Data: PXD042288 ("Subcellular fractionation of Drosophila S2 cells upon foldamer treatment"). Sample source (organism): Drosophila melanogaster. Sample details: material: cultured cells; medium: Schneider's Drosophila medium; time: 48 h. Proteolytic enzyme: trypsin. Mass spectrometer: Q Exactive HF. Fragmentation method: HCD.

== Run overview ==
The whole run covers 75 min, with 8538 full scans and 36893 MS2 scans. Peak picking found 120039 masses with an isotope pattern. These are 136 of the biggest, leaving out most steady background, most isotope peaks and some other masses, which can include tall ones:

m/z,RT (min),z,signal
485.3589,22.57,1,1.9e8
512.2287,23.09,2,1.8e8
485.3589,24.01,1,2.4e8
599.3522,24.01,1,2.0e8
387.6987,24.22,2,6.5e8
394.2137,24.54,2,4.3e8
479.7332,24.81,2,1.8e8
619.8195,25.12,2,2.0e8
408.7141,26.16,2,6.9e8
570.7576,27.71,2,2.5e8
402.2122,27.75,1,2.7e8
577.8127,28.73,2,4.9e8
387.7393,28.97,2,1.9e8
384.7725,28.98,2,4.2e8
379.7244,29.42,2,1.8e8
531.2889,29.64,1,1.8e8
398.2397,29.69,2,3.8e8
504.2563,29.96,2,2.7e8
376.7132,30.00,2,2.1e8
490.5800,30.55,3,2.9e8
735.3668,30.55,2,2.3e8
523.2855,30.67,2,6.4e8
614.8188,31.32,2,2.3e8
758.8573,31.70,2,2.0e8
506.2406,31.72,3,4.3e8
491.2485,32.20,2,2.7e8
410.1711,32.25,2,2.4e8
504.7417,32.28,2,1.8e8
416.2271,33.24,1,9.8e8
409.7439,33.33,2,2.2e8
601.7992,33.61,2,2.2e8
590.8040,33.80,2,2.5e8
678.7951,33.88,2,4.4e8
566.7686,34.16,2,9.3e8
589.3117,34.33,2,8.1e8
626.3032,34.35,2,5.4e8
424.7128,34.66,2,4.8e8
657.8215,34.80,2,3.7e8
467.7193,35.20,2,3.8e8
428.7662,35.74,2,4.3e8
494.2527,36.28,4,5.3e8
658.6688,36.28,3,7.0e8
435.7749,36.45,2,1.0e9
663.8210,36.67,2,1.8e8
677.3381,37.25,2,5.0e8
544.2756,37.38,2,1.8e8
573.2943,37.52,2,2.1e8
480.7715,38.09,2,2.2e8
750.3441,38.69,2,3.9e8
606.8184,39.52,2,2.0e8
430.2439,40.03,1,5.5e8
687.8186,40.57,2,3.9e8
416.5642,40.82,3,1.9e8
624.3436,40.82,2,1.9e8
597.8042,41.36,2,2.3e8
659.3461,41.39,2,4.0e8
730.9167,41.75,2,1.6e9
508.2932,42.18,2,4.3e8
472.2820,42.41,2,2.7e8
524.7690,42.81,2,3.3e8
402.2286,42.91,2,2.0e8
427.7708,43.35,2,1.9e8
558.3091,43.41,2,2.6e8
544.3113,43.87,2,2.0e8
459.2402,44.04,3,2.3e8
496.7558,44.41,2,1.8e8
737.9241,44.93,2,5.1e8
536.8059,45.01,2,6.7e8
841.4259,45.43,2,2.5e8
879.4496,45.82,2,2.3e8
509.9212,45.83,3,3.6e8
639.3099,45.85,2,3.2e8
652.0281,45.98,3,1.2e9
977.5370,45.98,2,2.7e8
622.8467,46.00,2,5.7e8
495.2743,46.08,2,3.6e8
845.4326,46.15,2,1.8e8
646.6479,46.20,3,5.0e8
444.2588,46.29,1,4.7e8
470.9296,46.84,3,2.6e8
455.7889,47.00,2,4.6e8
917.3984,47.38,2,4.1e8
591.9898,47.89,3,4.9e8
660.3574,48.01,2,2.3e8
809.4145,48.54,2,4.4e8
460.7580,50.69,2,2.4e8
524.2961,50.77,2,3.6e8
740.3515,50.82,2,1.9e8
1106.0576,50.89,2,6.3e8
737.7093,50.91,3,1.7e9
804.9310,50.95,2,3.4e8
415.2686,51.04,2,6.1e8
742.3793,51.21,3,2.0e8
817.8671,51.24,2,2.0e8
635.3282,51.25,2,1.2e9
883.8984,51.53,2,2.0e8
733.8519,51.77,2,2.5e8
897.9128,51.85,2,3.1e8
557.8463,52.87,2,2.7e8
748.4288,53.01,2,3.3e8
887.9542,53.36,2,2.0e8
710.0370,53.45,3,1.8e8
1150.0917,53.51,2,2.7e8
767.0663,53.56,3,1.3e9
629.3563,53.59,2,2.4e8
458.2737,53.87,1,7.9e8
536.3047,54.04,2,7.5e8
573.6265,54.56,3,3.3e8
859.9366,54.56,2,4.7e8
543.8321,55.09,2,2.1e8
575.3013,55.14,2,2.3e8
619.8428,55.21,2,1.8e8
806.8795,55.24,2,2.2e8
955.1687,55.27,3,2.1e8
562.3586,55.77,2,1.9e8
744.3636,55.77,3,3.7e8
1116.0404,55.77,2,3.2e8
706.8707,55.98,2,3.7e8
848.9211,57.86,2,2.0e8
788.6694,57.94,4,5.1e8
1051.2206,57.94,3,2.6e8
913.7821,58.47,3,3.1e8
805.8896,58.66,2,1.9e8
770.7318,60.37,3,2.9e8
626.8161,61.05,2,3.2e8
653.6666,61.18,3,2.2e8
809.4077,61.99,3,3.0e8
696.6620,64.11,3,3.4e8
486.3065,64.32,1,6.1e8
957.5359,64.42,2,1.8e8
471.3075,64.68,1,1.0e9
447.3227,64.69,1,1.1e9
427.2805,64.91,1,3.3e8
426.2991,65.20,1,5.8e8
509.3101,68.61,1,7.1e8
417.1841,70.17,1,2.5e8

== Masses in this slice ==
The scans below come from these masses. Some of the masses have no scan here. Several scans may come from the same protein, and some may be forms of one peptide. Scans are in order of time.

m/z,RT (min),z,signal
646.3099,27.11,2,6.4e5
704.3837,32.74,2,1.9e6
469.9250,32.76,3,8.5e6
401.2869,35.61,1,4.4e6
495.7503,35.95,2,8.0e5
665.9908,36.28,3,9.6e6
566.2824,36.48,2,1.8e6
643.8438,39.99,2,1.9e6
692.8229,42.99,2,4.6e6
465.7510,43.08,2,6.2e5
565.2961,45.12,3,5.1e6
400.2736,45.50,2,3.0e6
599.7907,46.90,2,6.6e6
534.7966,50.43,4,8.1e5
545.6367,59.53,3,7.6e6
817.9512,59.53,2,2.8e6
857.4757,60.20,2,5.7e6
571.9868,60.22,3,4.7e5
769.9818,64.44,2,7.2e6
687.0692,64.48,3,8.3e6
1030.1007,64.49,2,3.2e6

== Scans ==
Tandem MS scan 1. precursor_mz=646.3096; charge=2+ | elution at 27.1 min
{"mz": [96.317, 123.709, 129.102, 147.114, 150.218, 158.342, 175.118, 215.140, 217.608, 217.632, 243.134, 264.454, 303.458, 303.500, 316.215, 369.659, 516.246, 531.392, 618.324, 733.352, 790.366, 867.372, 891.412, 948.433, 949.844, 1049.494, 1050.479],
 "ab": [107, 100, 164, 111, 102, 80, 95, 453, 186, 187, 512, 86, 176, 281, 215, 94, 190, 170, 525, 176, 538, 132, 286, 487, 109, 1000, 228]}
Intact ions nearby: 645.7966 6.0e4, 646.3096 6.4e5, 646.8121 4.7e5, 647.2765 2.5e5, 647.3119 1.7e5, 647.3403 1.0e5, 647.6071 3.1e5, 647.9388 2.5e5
Possible identities:
- LETGTGDSEVQR (prob. 99%)
Source protein: 26S proteasome regulatory subunit 8 (Rpt6R, Q9VA54)
Ions assigned:
y10: 1049.494
y7: 790.366
y5: 618.324
b2: 243.134
y9: 948.433
a2: 215.140
y8: 891.412
y10-H2O(2+): 516.246
y6: 733.352
y1: 175.118

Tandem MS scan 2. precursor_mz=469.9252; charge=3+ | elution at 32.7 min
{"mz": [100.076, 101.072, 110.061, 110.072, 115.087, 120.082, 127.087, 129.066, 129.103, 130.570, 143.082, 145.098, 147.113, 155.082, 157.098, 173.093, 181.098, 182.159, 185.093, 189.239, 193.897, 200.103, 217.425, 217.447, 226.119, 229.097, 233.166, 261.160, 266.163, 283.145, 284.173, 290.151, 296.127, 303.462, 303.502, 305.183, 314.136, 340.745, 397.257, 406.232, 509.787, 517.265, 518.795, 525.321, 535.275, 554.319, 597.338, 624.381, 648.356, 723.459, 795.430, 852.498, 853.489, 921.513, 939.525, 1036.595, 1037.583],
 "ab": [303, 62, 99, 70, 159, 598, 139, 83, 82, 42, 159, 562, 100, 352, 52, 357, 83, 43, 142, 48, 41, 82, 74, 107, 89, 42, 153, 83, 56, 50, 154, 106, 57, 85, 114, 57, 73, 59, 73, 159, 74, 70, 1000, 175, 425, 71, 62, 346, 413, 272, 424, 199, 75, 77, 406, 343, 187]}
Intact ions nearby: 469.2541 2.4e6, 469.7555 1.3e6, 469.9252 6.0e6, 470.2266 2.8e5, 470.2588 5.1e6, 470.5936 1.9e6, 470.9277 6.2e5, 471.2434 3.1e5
Possible identities:
- ATAGAPSEVVQLHK (prob. 99%)
Source protein: Cullin-associated NEDD8-dissociated protein 1 (Cand1, Q9VKY2)
Ions assigned:
y9(2+): 518.795
a2: 145.098
y8: 939.525
b2: 173.093
b2-H2O: 155.082
y5: 624.381
y9: 1036.595
y6: 723.459
y7: 852.498
y4: 525.321
y2: 284.173
internal PS: 185.093
y1: 147.113
b3-H2O: 226.119
internal AG: 129.066
internal AGA: 200.103
y1-H2O: 129.103
y8-H2O: 921.513
y9-H2O(2+): 509.787
internal PSE: 314.136
y3: 397.257
y10(2+): 554.319
Imm-H: 110.072
Imm-Q: 101.072
internal PSE-H2O: 296.127
y2-H2O: 266.163
internal PS-CO: 157.098
b4-H2O: 283.145
Likely interfering peptide: AAFLETSAK, charge 2, m/z 469.25; its peaks: b2 143.082, b3 290.151, y3 305.183, y4 406.232, y5 535.275, y6 648.356, y7 795.430

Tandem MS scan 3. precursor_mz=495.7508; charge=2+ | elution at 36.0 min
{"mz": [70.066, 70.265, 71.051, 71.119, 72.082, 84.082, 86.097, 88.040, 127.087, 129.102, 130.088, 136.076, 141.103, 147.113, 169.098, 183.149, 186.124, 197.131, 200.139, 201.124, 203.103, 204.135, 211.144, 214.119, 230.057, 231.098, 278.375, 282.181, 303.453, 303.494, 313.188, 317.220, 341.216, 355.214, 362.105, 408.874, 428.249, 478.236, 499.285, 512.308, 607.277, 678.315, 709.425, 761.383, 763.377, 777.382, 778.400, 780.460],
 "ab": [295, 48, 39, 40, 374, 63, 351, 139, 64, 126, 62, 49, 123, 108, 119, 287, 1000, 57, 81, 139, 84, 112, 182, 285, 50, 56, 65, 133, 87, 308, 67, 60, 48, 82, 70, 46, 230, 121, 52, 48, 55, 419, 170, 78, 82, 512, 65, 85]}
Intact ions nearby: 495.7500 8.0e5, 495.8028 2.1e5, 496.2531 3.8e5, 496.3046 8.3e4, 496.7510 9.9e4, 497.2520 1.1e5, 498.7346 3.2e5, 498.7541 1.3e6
Possible identities:
- NVVAEC[+58.0055]LGK (prob. 90%)
Source protein: Cullin-associated NEDD8-dissociated protein 1 (Cand1, Q9VKY2)
Ions assigned:
a2: 186.124
y7: 777.382
y6: 678.315
Imm-V: 72.082
Imm-L/I: 86.097
b2: 214.119
y1-H2O: 129.102
y4: 478.236
y2: 204.135
y1: 147.113
internal AEC[+58.0055]: 362.105
b3: 313.188
Imm-K-NH3: 84.082
y1-NH3: 130.088
y3: 317.220
y5: 607.277

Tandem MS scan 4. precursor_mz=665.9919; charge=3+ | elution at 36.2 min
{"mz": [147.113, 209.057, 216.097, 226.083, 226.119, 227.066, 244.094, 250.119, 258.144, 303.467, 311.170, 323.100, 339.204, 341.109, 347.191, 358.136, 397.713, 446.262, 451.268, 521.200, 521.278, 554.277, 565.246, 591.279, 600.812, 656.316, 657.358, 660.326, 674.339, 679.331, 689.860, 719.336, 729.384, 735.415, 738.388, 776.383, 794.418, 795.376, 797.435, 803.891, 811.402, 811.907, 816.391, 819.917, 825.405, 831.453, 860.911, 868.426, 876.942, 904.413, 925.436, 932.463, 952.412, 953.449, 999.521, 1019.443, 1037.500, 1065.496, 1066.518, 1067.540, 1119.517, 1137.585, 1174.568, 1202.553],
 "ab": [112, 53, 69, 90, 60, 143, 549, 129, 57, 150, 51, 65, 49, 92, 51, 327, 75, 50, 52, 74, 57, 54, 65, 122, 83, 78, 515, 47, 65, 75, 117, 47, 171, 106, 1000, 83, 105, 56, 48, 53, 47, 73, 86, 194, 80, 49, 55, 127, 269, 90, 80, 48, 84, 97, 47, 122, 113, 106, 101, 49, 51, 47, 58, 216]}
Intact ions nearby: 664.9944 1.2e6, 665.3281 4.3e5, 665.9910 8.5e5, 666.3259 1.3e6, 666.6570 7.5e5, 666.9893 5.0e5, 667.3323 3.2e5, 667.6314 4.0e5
Possible identities: no reliable match

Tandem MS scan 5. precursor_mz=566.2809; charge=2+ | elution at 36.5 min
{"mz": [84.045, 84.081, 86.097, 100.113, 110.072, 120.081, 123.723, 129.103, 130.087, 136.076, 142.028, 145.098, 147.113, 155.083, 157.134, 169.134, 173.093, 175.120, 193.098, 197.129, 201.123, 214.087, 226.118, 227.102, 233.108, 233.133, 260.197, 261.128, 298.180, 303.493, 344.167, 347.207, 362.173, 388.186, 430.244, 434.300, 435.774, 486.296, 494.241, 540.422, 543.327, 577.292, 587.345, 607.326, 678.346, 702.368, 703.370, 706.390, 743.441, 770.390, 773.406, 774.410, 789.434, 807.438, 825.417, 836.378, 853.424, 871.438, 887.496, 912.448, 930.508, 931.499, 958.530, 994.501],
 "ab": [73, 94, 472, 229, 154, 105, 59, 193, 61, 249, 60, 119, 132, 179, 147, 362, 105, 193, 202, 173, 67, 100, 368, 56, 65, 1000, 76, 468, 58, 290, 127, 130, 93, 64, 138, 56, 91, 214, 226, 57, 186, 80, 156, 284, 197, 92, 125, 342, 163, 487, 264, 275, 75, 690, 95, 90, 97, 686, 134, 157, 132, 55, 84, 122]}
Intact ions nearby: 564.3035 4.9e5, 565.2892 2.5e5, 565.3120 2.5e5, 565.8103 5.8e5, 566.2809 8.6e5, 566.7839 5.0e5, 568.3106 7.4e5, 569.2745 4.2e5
Possible identities:
- M[+15.9949]LTYLM[+15.9949]TAR (prob. 99%)
Source protein: Cullin-associated NEDD8-dissociated protein 1 (Cand1, Q9VKY2)
Ions assigned:
a2: 233.133
y7-CH4SO: 807.438
y7: 871.438
y6: 770.390
Imm-L/I: 86.097
b2: 261.128
y6-CH4SO: 706.390
y5: 607.326
Imm-Y: 136.076
y4: 494.241
y1: 175.120
y5-CH4SO: 543.327
b2-CH4SO: 197.129
y4-CH4SO: 430.244
y3: 347.207
b3-H2O: 344.167
y7-H2O: 853.424
b3: 362.173
b3-CH4SO: 298.180
Likely interfering peptide: ATAIADTPELK, charge 2, m/z 565.31; its peaks: y1 147.113, b2 173.093, y2 260.197, y4 486.296, y5 587.345, y6 702.368, y7 773.406

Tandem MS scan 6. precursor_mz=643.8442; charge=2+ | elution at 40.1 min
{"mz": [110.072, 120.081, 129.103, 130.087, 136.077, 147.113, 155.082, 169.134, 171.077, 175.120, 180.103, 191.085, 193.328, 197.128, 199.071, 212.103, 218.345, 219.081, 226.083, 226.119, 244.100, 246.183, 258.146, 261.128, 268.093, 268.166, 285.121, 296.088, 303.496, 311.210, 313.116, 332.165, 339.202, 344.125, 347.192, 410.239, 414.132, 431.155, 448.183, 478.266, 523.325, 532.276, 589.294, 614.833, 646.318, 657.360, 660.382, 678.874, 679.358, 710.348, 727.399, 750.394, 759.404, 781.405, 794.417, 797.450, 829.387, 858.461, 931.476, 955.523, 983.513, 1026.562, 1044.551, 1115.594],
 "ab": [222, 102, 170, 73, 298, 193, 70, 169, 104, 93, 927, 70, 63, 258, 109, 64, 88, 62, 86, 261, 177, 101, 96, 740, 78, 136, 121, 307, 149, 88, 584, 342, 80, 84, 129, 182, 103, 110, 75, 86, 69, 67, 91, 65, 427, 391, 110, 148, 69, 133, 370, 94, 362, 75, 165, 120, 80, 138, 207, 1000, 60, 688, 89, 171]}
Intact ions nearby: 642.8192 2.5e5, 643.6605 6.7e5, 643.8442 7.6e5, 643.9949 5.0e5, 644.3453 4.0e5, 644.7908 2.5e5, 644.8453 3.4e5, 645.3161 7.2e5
Possible identities:
- LM[+15.9949]APVLGGNGDVK (prob. 99%)
Source protein: Cullin-associated NEDD8-dissociated protein 1 (Cand1, Q9VKY2)
Ions assigned:
y10: 955.523
b2: 261.128
y11: 1026.562
y7: 646.318
y8: 759.404
b3: 332.165
b2-CH4SO: 197.128
y1: 147.113
y1-H2O: 129.103
b3-CH4SO: 268.166
y2: 246.183
y6: 589.294
y10(2+): 478.266
y1-NH3: 130.087
y5: 532.276

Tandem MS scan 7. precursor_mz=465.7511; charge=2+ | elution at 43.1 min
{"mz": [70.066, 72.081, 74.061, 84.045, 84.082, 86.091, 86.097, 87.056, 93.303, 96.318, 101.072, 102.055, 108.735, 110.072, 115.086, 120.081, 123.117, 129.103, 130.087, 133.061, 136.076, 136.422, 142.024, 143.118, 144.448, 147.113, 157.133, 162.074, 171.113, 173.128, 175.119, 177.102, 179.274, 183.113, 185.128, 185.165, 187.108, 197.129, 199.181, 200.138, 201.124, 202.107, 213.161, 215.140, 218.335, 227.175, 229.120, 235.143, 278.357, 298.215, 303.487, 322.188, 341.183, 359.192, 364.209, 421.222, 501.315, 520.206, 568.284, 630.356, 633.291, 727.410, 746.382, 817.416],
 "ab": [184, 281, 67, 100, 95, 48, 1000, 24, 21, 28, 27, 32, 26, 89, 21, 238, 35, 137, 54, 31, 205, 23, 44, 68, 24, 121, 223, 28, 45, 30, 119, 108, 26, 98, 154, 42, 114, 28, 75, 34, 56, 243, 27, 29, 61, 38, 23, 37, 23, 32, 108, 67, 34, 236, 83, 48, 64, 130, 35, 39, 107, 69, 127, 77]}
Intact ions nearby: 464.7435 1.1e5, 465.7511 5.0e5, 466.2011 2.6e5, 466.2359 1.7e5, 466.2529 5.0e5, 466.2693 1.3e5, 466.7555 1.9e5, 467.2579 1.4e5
Possible identities:
- LAILC[+58.0055]PDK (prob. 90%)
Source protein: Cullin-associated NEDD8-dissociated protein 1 (Cand1, Q9VKY2)
Ions assigned:
Imm-L/I: 86.097
y3: 359.192
a2: 157.133
Imm-P: 70.066
b2: 185.128
y1-H2O: 129.103
y4: 520.206
y6: 746.382
y1: 147.113
y5: 633.291
Imm-K-NH3: 84.082
y7: 817.416
internal IL-CO: 199.181
y1-NH3: 130.087
internal IL: 227.175
y3-H2O: 341.183
b3: 298.215

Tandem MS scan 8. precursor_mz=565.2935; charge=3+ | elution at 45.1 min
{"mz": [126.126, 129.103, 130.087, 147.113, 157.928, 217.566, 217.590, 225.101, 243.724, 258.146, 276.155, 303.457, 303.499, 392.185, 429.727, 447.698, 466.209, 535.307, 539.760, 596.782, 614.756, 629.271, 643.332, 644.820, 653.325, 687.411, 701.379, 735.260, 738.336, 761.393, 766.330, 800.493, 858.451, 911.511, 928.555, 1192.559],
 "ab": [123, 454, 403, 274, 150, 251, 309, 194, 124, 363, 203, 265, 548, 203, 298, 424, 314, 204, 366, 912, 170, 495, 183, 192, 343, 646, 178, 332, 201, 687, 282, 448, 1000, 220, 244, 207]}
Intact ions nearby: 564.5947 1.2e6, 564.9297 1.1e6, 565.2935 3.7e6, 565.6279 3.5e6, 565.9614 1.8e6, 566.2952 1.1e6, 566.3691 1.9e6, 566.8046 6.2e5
Possible identities:
- [+42.0106]-ASHQYHQIANLLEK (prob. 99%)
Source protein: Cullin-associated NEDD8-dissociated protein 1 (Cand1, Q9VKY2)
Ions assigned:
b10(2+): 596.782
y6: 687.411
b5: 629.271
y1-H2O: 129.103
y7: 800.493
b7(2+): 447.698
y1-NH3: 130.087
b9(2+): 539.760
y2-H2O: 258.146
b11(2+): 653.325
b4: 466.209
b6: 766.330
y1: 147.113
y8: 928.555
b10: 1192.559
y2: 276.155
a6: 738.336
internal SH: 225.101
b11-NH3(2+): 644.820

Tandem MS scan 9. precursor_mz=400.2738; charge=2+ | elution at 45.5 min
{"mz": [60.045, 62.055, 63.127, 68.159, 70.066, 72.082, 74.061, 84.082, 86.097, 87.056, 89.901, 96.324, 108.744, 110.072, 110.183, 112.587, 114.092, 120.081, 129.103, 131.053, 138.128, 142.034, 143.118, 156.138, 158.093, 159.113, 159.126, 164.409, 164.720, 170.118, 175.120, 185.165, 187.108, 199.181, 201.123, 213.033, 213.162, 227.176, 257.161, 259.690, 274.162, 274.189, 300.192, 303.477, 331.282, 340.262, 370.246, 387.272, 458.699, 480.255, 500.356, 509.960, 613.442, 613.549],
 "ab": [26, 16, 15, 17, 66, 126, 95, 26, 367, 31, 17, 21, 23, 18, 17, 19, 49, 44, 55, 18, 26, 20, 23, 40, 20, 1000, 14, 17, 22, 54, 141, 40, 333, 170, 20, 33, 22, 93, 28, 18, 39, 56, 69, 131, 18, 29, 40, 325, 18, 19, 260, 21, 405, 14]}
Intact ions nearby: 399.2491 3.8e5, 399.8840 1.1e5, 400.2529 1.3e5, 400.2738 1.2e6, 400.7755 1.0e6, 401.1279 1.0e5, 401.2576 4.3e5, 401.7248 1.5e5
Possible identities:
- SVLILVR (prob. 99%)
Source protein: Cullin-associated NEDD8-dissociated protein 1 (Cand1, Q9VKY2)
Ions assigned:
a2: 159.113
y5: 613.442
Imm-L/I: 86.097
b2: 187.108
y3: 387.272
y4: 500.356
internal LI-CO: 199.181
y1: 175.120
Imm-V: 72.082
internal LI: 227.176
b3: 300.192
y2: 274.189
internal VL-CO: 185.165
y3-NH3: 370.246
internal LIL: 340.262
y2-NH3: 257.161
a1: 60.045
internal VL: 213.162
y1-NH3: 158.093

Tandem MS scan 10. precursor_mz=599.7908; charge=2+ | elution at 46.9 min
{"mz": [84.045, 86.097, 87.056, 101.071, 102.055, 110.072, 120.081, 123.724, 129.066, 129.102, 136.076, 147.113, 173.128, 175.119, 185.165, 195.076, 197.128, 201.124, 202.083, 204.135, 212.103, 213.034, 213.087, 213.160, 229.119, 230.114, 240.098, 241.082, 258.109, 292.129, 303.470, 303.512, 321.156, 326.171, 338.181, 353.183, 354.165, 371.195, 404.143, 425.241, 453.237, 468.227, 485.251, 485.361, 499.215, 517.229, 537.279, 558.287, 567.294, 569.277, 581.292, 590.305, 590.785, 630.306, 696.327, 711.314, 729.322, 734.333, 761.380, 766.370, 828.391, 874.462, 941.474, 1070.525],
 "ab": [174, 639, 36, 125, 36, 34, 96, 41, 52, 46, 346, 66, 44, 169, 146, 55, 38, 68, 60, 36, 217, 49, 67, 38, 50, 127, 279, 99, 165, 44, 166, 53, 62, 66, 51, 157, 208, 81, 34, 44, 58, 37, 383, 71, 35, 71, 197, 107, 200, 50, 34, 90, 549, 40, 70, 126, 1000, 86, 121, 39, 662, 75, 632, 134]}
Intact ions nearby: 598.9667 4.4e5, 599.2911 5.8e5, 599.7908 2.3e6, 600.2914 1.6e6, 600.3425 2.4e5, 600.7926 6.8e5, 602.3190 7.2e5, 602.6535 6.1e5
Possible identities:
- QELVEDFYR (prob. 99%)
Source protein: Cullin-associated NEDD8-dissociated protein 1 (Cand1, Q9VKY2)
Ions assigned:
y5: 729.322
y6: 828.391
Imm-L/I: 86.097
y7: 941.474
precursor-H2O(2+): 590.785
y3: 485.251
Imm-Y: 136.076
b2-H2O: 240.098
b3-NH3: 354.165
Imm-E-H2O: 84.045
y1: 175.119
b2: 258.109
b3-H2O: 353.183
internal LV-CO: 185.165
y8: 1070.525
a2: 230.114
y5-H2O: 711.314
a1: 101.071
b2-NH3: 241.082
Imm-F: 120.081
b3: 371.195
b6-H2O: 696.327
internal VE-CO: 201.124
y2-NH3: 321.156
b4-NH3: 453.237
y2: 338.181
internal VE: 229.119
y4-NH3(2+): 292.129
internal LV: 213.160
y3-NH3: 468.227
Imm-E: 102.055
b5-H2O: 581.292

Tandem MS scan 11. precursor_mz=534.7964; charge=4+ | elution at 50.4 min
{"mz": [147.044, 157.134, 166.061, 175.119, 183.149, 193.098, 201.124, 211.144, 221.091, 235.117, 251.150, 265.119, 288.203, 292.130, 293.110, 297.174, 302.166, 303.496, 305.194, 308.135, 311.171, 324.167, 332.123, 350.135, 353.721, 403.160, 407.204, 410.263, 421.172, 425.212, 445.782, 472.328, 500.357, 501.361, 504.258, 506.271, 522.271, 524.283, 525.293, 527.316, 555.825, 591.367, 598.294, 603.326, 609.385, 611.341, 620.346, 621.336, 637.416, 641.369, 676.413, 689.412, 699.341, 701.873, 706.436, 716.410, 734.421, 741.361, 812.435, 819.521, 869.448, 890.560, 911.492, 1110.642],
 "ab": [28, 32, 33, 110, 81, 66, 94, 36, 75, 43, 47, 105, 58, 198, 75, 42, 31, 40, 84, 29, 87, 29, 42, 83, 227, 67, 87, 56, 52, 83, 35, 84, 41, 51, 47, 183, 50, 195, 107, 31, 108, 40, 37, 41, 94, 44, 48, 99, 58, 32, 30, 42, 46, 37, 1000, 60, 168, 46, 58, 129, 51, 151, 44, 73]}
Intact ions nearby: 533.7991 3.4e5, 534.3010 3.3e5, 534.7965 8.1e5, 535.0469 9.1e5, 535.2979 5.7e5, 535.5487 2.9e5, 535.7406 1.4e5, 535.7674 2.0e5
Possible identities: unidentified

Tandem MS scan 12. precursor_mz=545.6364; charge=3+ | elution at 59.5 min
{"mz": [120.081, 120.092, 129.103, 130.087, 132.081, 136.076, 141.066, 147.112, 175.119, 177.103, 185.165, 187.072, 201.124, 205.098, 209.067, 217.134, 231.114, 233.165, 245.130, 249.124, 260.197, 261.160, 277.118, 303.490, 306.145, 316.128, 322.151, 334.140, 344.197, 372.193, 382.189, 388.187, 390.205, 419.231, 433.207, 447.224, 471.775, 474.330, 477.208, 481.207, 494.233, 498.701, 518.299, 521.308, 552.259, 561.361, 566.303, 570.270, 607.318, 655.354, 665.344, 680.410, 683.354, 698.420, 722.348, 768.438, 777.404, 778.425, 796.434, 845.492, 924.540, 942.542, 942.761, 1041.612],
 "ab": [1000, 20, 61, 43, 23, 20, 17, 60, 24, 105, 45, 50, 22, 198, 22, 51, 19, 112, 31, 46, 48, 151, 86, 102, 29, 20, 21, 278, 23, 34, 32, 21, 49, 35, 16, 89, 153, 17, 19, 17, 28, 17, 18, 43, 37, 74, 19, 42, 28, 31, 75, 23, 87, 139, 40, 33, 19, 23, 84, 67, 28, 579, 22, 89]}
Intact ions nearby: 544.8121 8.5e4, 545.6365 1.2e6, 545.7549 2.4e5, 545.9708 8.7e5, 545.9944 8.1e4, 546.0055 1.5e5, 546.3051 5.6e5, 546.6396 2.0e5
Possible identities:
- FGEFLVPFHSTILK (prob. 99%)
Source protein: Cullin-associated NEDD8-dissociated protein 1 (Cand1, Q9VKY2)
Ions assigned:
Imm-F: 120.081
y8: 942.542
b3: 334.140
b2: 205.098
y8(2+): 471.775
internal FL: 261.160
y6: 698.420
internal FL-CO: 233.165
a2: 177.103
y9: 1041.612
internal GEFL: 447.224
internal PFHSTI: 683.354
internal EF: 277.118
y5: 561.361
y7: 845.492
y1-H2O: 129.103
y1: 147.112
internal PF-CO: 217.134
internal GE: 187.072
internal EFL: 390.205
y2: 260.197
internal EF-CO: 249.124
y1-NH3: 130.087
y9(2+): 521.308
internal PFHST: 570.270
internal EFL-H2O: 372.193
internal PFH: 382.189
internal PF: 245.130
a3: 306.145
y6-H2O: 680.410
internal VPF: 344.197
b3-H2O: 316.128
y4: 474.330
b4: 481.207

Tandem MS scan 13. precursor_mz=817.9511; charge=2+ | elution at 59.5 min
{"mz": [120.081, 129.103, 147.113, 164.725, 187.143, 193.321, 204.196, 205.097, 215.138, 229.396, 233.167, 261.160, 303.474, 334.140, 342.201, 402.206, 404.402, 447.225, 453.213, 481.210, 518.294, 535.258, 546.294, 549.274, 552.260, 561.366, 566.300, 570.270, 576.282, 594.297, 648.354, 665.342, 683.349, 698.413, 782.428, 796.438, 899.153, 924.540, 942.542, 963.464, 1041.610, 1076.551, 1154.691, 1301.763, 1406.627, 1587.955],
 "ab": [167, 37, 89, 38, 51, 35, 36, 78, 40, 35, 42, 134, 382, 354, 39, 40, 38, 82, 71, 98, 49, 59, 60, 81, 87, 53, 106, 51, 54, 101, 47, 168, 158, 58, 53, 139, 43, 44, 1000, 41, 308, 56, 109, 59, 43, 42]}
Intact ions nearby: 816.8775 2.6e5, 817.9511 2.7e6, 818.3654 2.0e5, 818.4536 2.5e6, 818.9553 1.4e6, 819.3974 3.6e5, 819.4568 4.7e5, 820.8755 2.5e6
The same neutral mass as scan 12, in a different charge state and at about the same time. Recurring here: that scan's b2, b3, b4, y1, y5, y6, y8 and y9.
Possible identities:
- FGEFLVPFHSTILK (prob. 99%)
Source protein: Cullin-associated NEDD8-dissociated protein 1 (Cand1, Q9VKY2)
Ions assigned:
y8: 942.542
b3: 334.140
y9: 1041.610
Imm-F: 120.081
internal PFHSTI: 683.349
internal FL: 261.160
y10: 1154.691
a5: 566.300
b5: 594.297
b4: 481.210
y1: 147.113
internal GEFL: 447.225
b2: 205.097
a4: 453.213
y11: 1301.763
y6: 698.413
b5-H2O: 576.282
y5: 561.366
internal TI-CO: 187.143
internal PFHST: 570.270
y8-H2O: 924.540
internal FL-CO: 233.167
internal TI: 215.138
y1-H2O: 129.103

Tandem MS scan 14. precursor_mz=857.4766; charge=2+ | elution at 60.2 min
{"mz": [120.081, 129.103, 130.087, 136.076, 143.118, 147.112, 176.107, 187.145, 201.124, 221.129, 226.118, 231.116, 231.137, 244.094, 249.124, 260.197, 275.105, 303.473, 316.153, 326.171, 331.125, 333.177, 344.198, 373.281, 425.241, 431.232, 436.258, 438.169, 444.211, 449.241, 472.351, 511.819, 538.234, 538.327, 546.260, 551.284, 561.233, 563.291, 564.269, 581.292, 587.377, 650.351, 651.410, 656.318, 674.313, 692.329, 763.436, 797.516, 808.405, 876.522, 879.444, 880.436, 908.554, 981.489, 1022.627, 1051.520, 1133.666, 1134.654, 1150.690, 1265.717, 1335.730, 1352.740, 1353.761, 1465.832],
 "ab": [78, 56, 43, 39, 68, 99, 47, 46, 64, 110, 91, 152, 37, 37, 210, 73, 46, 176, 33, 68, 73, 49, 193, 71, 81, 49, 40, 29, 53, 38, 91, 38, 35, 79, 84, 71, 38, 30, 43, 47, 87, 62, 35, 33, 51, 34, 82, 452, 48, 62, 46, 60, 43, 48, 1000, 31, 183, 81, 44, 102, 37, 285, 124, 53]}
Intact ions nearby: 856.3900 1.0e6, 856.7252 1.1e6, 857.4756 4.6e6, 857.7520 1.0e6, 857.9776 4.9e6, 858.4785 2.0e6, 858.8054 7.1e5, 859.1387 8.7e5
Possible identities:
- FTISDQPQPIDVLLK (prob. 99%)
Source protein: Cullin-associated NEDD8-dissociated protein 1 (Cand1, Q9VKY2)
Ions assigned:
y9: 1022.627
y7: 797.516
y12: 1352.740
b2: 249.124
b3-H2O: 344.198
y10-NH3: 1133.666
b2-H2O: 231.116
a2: 221.129
y11: 1265.717
y1: 147.112
y4: 472.351
internal QP: 226.118
y5: 587.377
b5-H2O: 546.260
internal PIDV: 425.241
internal PIDVL: 538.327
Imm-F: 120.081
y2: 260.197
internal SDQ: 331.125
y3: 373.281
internal PQPID: 551.284
internal PID: 326.171
internal IS: 201.124
internal PQPIDV: 650.351
y1-H2O: 129.103
internal ISDQ: 444.211
y13: 1465.832
b6-H2O: 674.313
b4-H2O: 431.232
y10: 1150.690
y1-NH3: 130.087
b5: 564.269
y8-NH3: 908.554
internal PQPI: 436.258
b4: 449.241
y9(2+): 511.819
internal DQ: 244.094
y12-NH3: 1335.730
internal PIDVLL: 651.410
b6: 692.329
internal ISD: 316.153

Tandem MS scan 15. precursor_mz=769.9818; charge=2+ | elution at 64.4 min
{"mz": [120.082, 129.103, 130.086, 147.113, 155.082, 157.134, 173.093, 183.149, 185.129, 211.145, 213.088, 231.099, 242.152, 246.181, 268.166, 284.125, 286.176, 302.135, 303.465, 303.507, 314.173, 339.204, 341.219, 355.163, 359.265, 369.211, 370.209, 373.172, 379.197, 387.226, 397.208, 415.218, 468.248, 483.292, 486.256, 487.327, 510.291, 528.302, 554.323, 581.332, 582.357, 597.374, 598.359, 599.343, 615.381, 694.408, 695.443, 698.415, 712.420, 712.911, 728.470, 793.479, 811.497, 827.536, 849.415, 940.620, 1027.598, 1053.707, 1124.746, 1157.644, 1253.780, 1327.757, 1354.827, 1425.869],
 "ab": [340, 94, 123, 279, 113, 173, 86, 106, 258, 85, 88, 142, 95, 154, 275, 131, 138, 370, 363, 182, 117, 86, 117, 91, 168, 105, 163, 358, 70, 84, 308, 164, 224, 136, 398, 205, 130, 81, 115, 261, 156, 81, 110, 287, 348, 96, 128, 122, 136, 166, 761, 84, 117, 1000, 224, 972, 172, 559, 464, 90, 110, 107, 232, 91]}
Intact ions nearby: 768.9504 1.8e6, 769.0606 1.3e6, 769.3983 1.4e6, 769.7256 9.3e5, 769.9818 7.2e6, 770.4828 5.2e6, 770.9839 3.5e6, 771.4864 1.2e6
Possible identities:
- IATEALLVLQQLVK (prob. 99%)
Source protein: Cullin-associated NEDD8-dissociated protein 1 (Cand1, Q9VKY2)
Ions assigned:
y7: 827.536
y8: 940.620
y6: 728.470
y9: 1053.707
y10: 1124.746
b5: 486.256
internal ATE: 302.135
internal ATEA: 373.172
y5: 615.381
b4-H2O: 397.208
b6: 599.343
y1: 147.113
b3-H2O: 268.166
b6-H2O: 581.332
b2: 185.129
y12: 1354.827
b5-H2O: 468.248
y4: 487.327
a2: 157.134
y3: 359.265
b4: 415.218
internal LQQ: 370.209
y2: 246.181
internal TE: 231.099
b3: 286.176
b7: 712.420
internal LQQL: 483.292
internal ATE-H2O: 284.125
y1-NH3: 130.086
internal EAL: 314.173
internal VLQ: 341.219
b8: 811.497
internal AT-H2O: 155.082
y11: 1253.780
y5-NH3: 598.359
b7-H2O: 694.408
internal LQ: 242.152
y1-H2O: 129.103
y13: 1425.869
internal TE-H2O: 213.088
internal AT: 173.093
a4: 387.226
b8-H2O: 793.479

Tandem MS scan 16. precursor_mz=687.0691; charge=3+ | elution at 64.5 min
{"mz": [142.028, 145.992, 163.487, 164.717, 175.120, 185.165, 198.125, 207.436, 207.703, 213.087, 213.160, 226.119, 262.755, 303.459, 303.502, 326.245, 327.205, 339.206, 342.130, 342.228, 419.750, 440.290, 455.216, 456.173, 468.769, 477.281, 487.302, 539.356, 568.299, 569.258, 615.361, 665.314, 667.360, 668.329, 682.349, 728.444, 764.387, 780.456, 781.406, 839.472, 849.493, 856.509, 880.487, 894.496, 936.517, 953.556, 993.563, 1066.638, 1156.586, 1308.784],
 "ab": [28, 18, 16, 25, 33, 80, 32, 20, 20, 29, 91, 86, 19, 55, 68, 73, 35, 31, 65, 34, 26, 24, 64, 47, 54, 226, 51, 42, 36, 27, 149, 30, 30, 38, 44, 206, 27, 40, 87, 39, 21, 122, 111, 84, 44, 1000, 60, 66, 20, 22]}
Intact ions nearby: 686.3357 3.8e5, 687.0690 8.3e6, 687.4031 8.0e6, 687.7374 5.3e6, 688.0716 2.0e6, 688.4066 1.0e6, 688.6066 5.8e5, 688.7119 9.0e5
Possible identities:
- LVLVNPDELLPQLQQALR (prob. 99%)
Source protein: Cullin-associated NEDD8-dissociated protein 1 (Cand1, Q9VKY2)
Ions assigned:
y8: 953.556
y8(2+): 477.281
y6: 728.444
y5: 615.361
y7: 856.509
b8: 880.487
b2: 213.160
internal PQ: 226.119
a2: 185.165
b3: 326.245
y9: 1066.638
internal PDE: 342.130
internal PDEL: 455.216
b9: 993.563
y8-NH3(2+): 468.769
y4: 487.302
internal NPDE: 456.173
y8-NH3: 936.517
b5: 539.356
y7-NH3: 839.472
internal PDELL: 568.299
internal LVN: 327.205
y1: 175.120
internal PQ-CO: 198.125
internal LPQ: 339.206
internal PD: 213.087

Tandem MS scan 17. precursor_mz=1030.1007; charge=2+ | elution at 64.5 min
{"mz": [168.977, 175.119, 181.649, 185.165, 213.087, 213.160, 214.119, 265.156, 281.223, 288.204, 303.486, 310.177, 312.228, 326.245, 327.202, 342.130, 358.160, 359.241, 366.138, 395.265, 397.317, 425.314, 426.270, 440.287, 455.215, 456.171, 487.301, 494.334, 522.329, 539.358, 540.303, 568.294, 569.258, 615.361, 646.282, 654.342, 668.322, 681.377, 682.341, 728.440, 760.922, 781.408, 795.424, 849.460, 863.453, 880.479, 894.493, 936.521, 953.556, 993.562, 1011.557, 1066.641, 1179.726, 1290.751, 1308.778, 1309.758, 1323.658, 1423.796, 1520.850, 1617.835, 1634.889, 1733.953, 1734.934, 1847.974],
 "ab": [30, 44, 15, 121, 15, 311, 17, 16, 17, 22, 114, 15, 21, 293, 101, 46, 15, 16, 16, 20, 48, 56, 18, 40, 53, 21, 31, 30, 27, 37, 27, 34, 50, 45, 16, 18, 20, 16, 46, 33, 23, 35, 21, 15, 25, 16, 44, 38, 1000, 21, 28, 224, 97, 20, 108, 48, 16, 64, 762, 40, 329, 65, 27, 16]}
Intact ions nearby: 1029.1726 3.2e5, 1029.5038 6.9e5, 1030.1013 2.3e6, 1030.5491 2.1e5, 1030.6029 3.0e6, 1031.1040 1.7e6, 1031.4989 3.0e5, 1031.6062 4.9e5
The same neutral mass as scan 16, at another charge and at about the same time. The peaks in common include scan 16's b8, b9, y1, y4, y5, y6, y8 and y9.
Possible identities:
- LVLVNPDELLPQLQQALR (prob. 99%)
Source protein: Cullin-associated NEDD8-dissociated protein 1 (Cand1, Q9VKY2)
Ions assigned:
y8: 953.556
y13: 1520.850
y14: 1634.889
b2: 213.160
b3: 326.245
y9: 1066.641
a2: 185.165
y11: 1308.778
internal LVN: 327.202
y10: 1179.726
y15: 1733.953
y12: 1423.796
b4: 425.314
internal PDEL: 455.215
a4: 397.317
internal PDE: 342.130
y5: 615.361
y1: 175.119
y8-NH3: 936.521
b5: 539.358
y6: 728.440
y4: 487.301
b5-NH3: 522.329
b8-NH3: 863.453
y13(2+): 760.922
y2: 288.204
b9: 993.562
internal VLV: 312.228
internal NPDE: 456.171
y11-H2O: 1290.751
internal VLVN: 426.270
internal VN: 214.119
y3: 359.241
b8: 880.479
internal DEL: 358.160
internal PD: 213.087

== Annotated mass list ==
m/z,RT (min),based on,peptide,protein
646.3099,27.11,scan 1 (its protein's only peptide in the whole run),LETGTGDSEVQR,Rpt6R (rests on one peptide)
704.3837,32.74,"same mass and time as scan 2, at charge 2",ATAGAPSEVVQLHK,Cand1
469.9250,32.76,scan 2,ATAGAPSEVVQLHK,Cand1
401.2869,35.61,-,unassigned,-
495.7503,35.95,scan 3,NVVAEC[+58.0055]LGK,Cand1
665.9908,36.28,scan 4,unassigned,-
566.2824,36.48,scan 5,M[+15.9949]LTYLM[+15.9949]TAR,Cand1
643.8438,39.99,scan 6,LM[+15.9949]APVLGGNGDVK,Cand1
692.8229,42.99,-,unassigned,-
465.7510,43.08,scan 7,LAILC[+58.0055]PDK,Cand1
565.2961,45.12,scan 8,[+42.0106]-ASHQYHQIANLLEK,Cand1
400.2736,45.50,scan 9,SVLILVR,Cand1
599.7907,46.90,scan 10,QELVEDFYR,Cand1
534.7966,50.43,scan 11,unassigned,-
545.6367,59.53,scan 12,FGEFLVPFHSTILK,Cand1
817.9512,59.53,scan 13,FGEFLVPFHSTILK,Cand1
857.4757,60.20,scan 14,FTISDQPQPIDVLLK,Cand1
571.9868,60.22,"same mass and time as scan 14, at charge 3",FTISDQPQPIDVLLK,Cand1
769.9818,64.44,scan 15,IATEALLVLQQLVK,Cand1
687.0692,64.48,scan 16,LVLVNPDELLPQLQQALR,Cand1
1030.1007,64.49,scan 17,LVLVNPDELLPQLQQALR,Cand1

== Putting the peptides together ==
- Scans 2, 3, 5, 6, 7, 8, 9, 10, 12, 13, 14, 15, 16 and 17: 12 peptides of Cullin-associated NEDD8-dissociated protein 1 (Cand1, Q9VKY2). These scans cover residues 2-15, 163-176, 361-369, 531-544, 736-742, 778-790, 793-806, 965-991, 1007-1021 and 1137-1153 of its 1248 residues.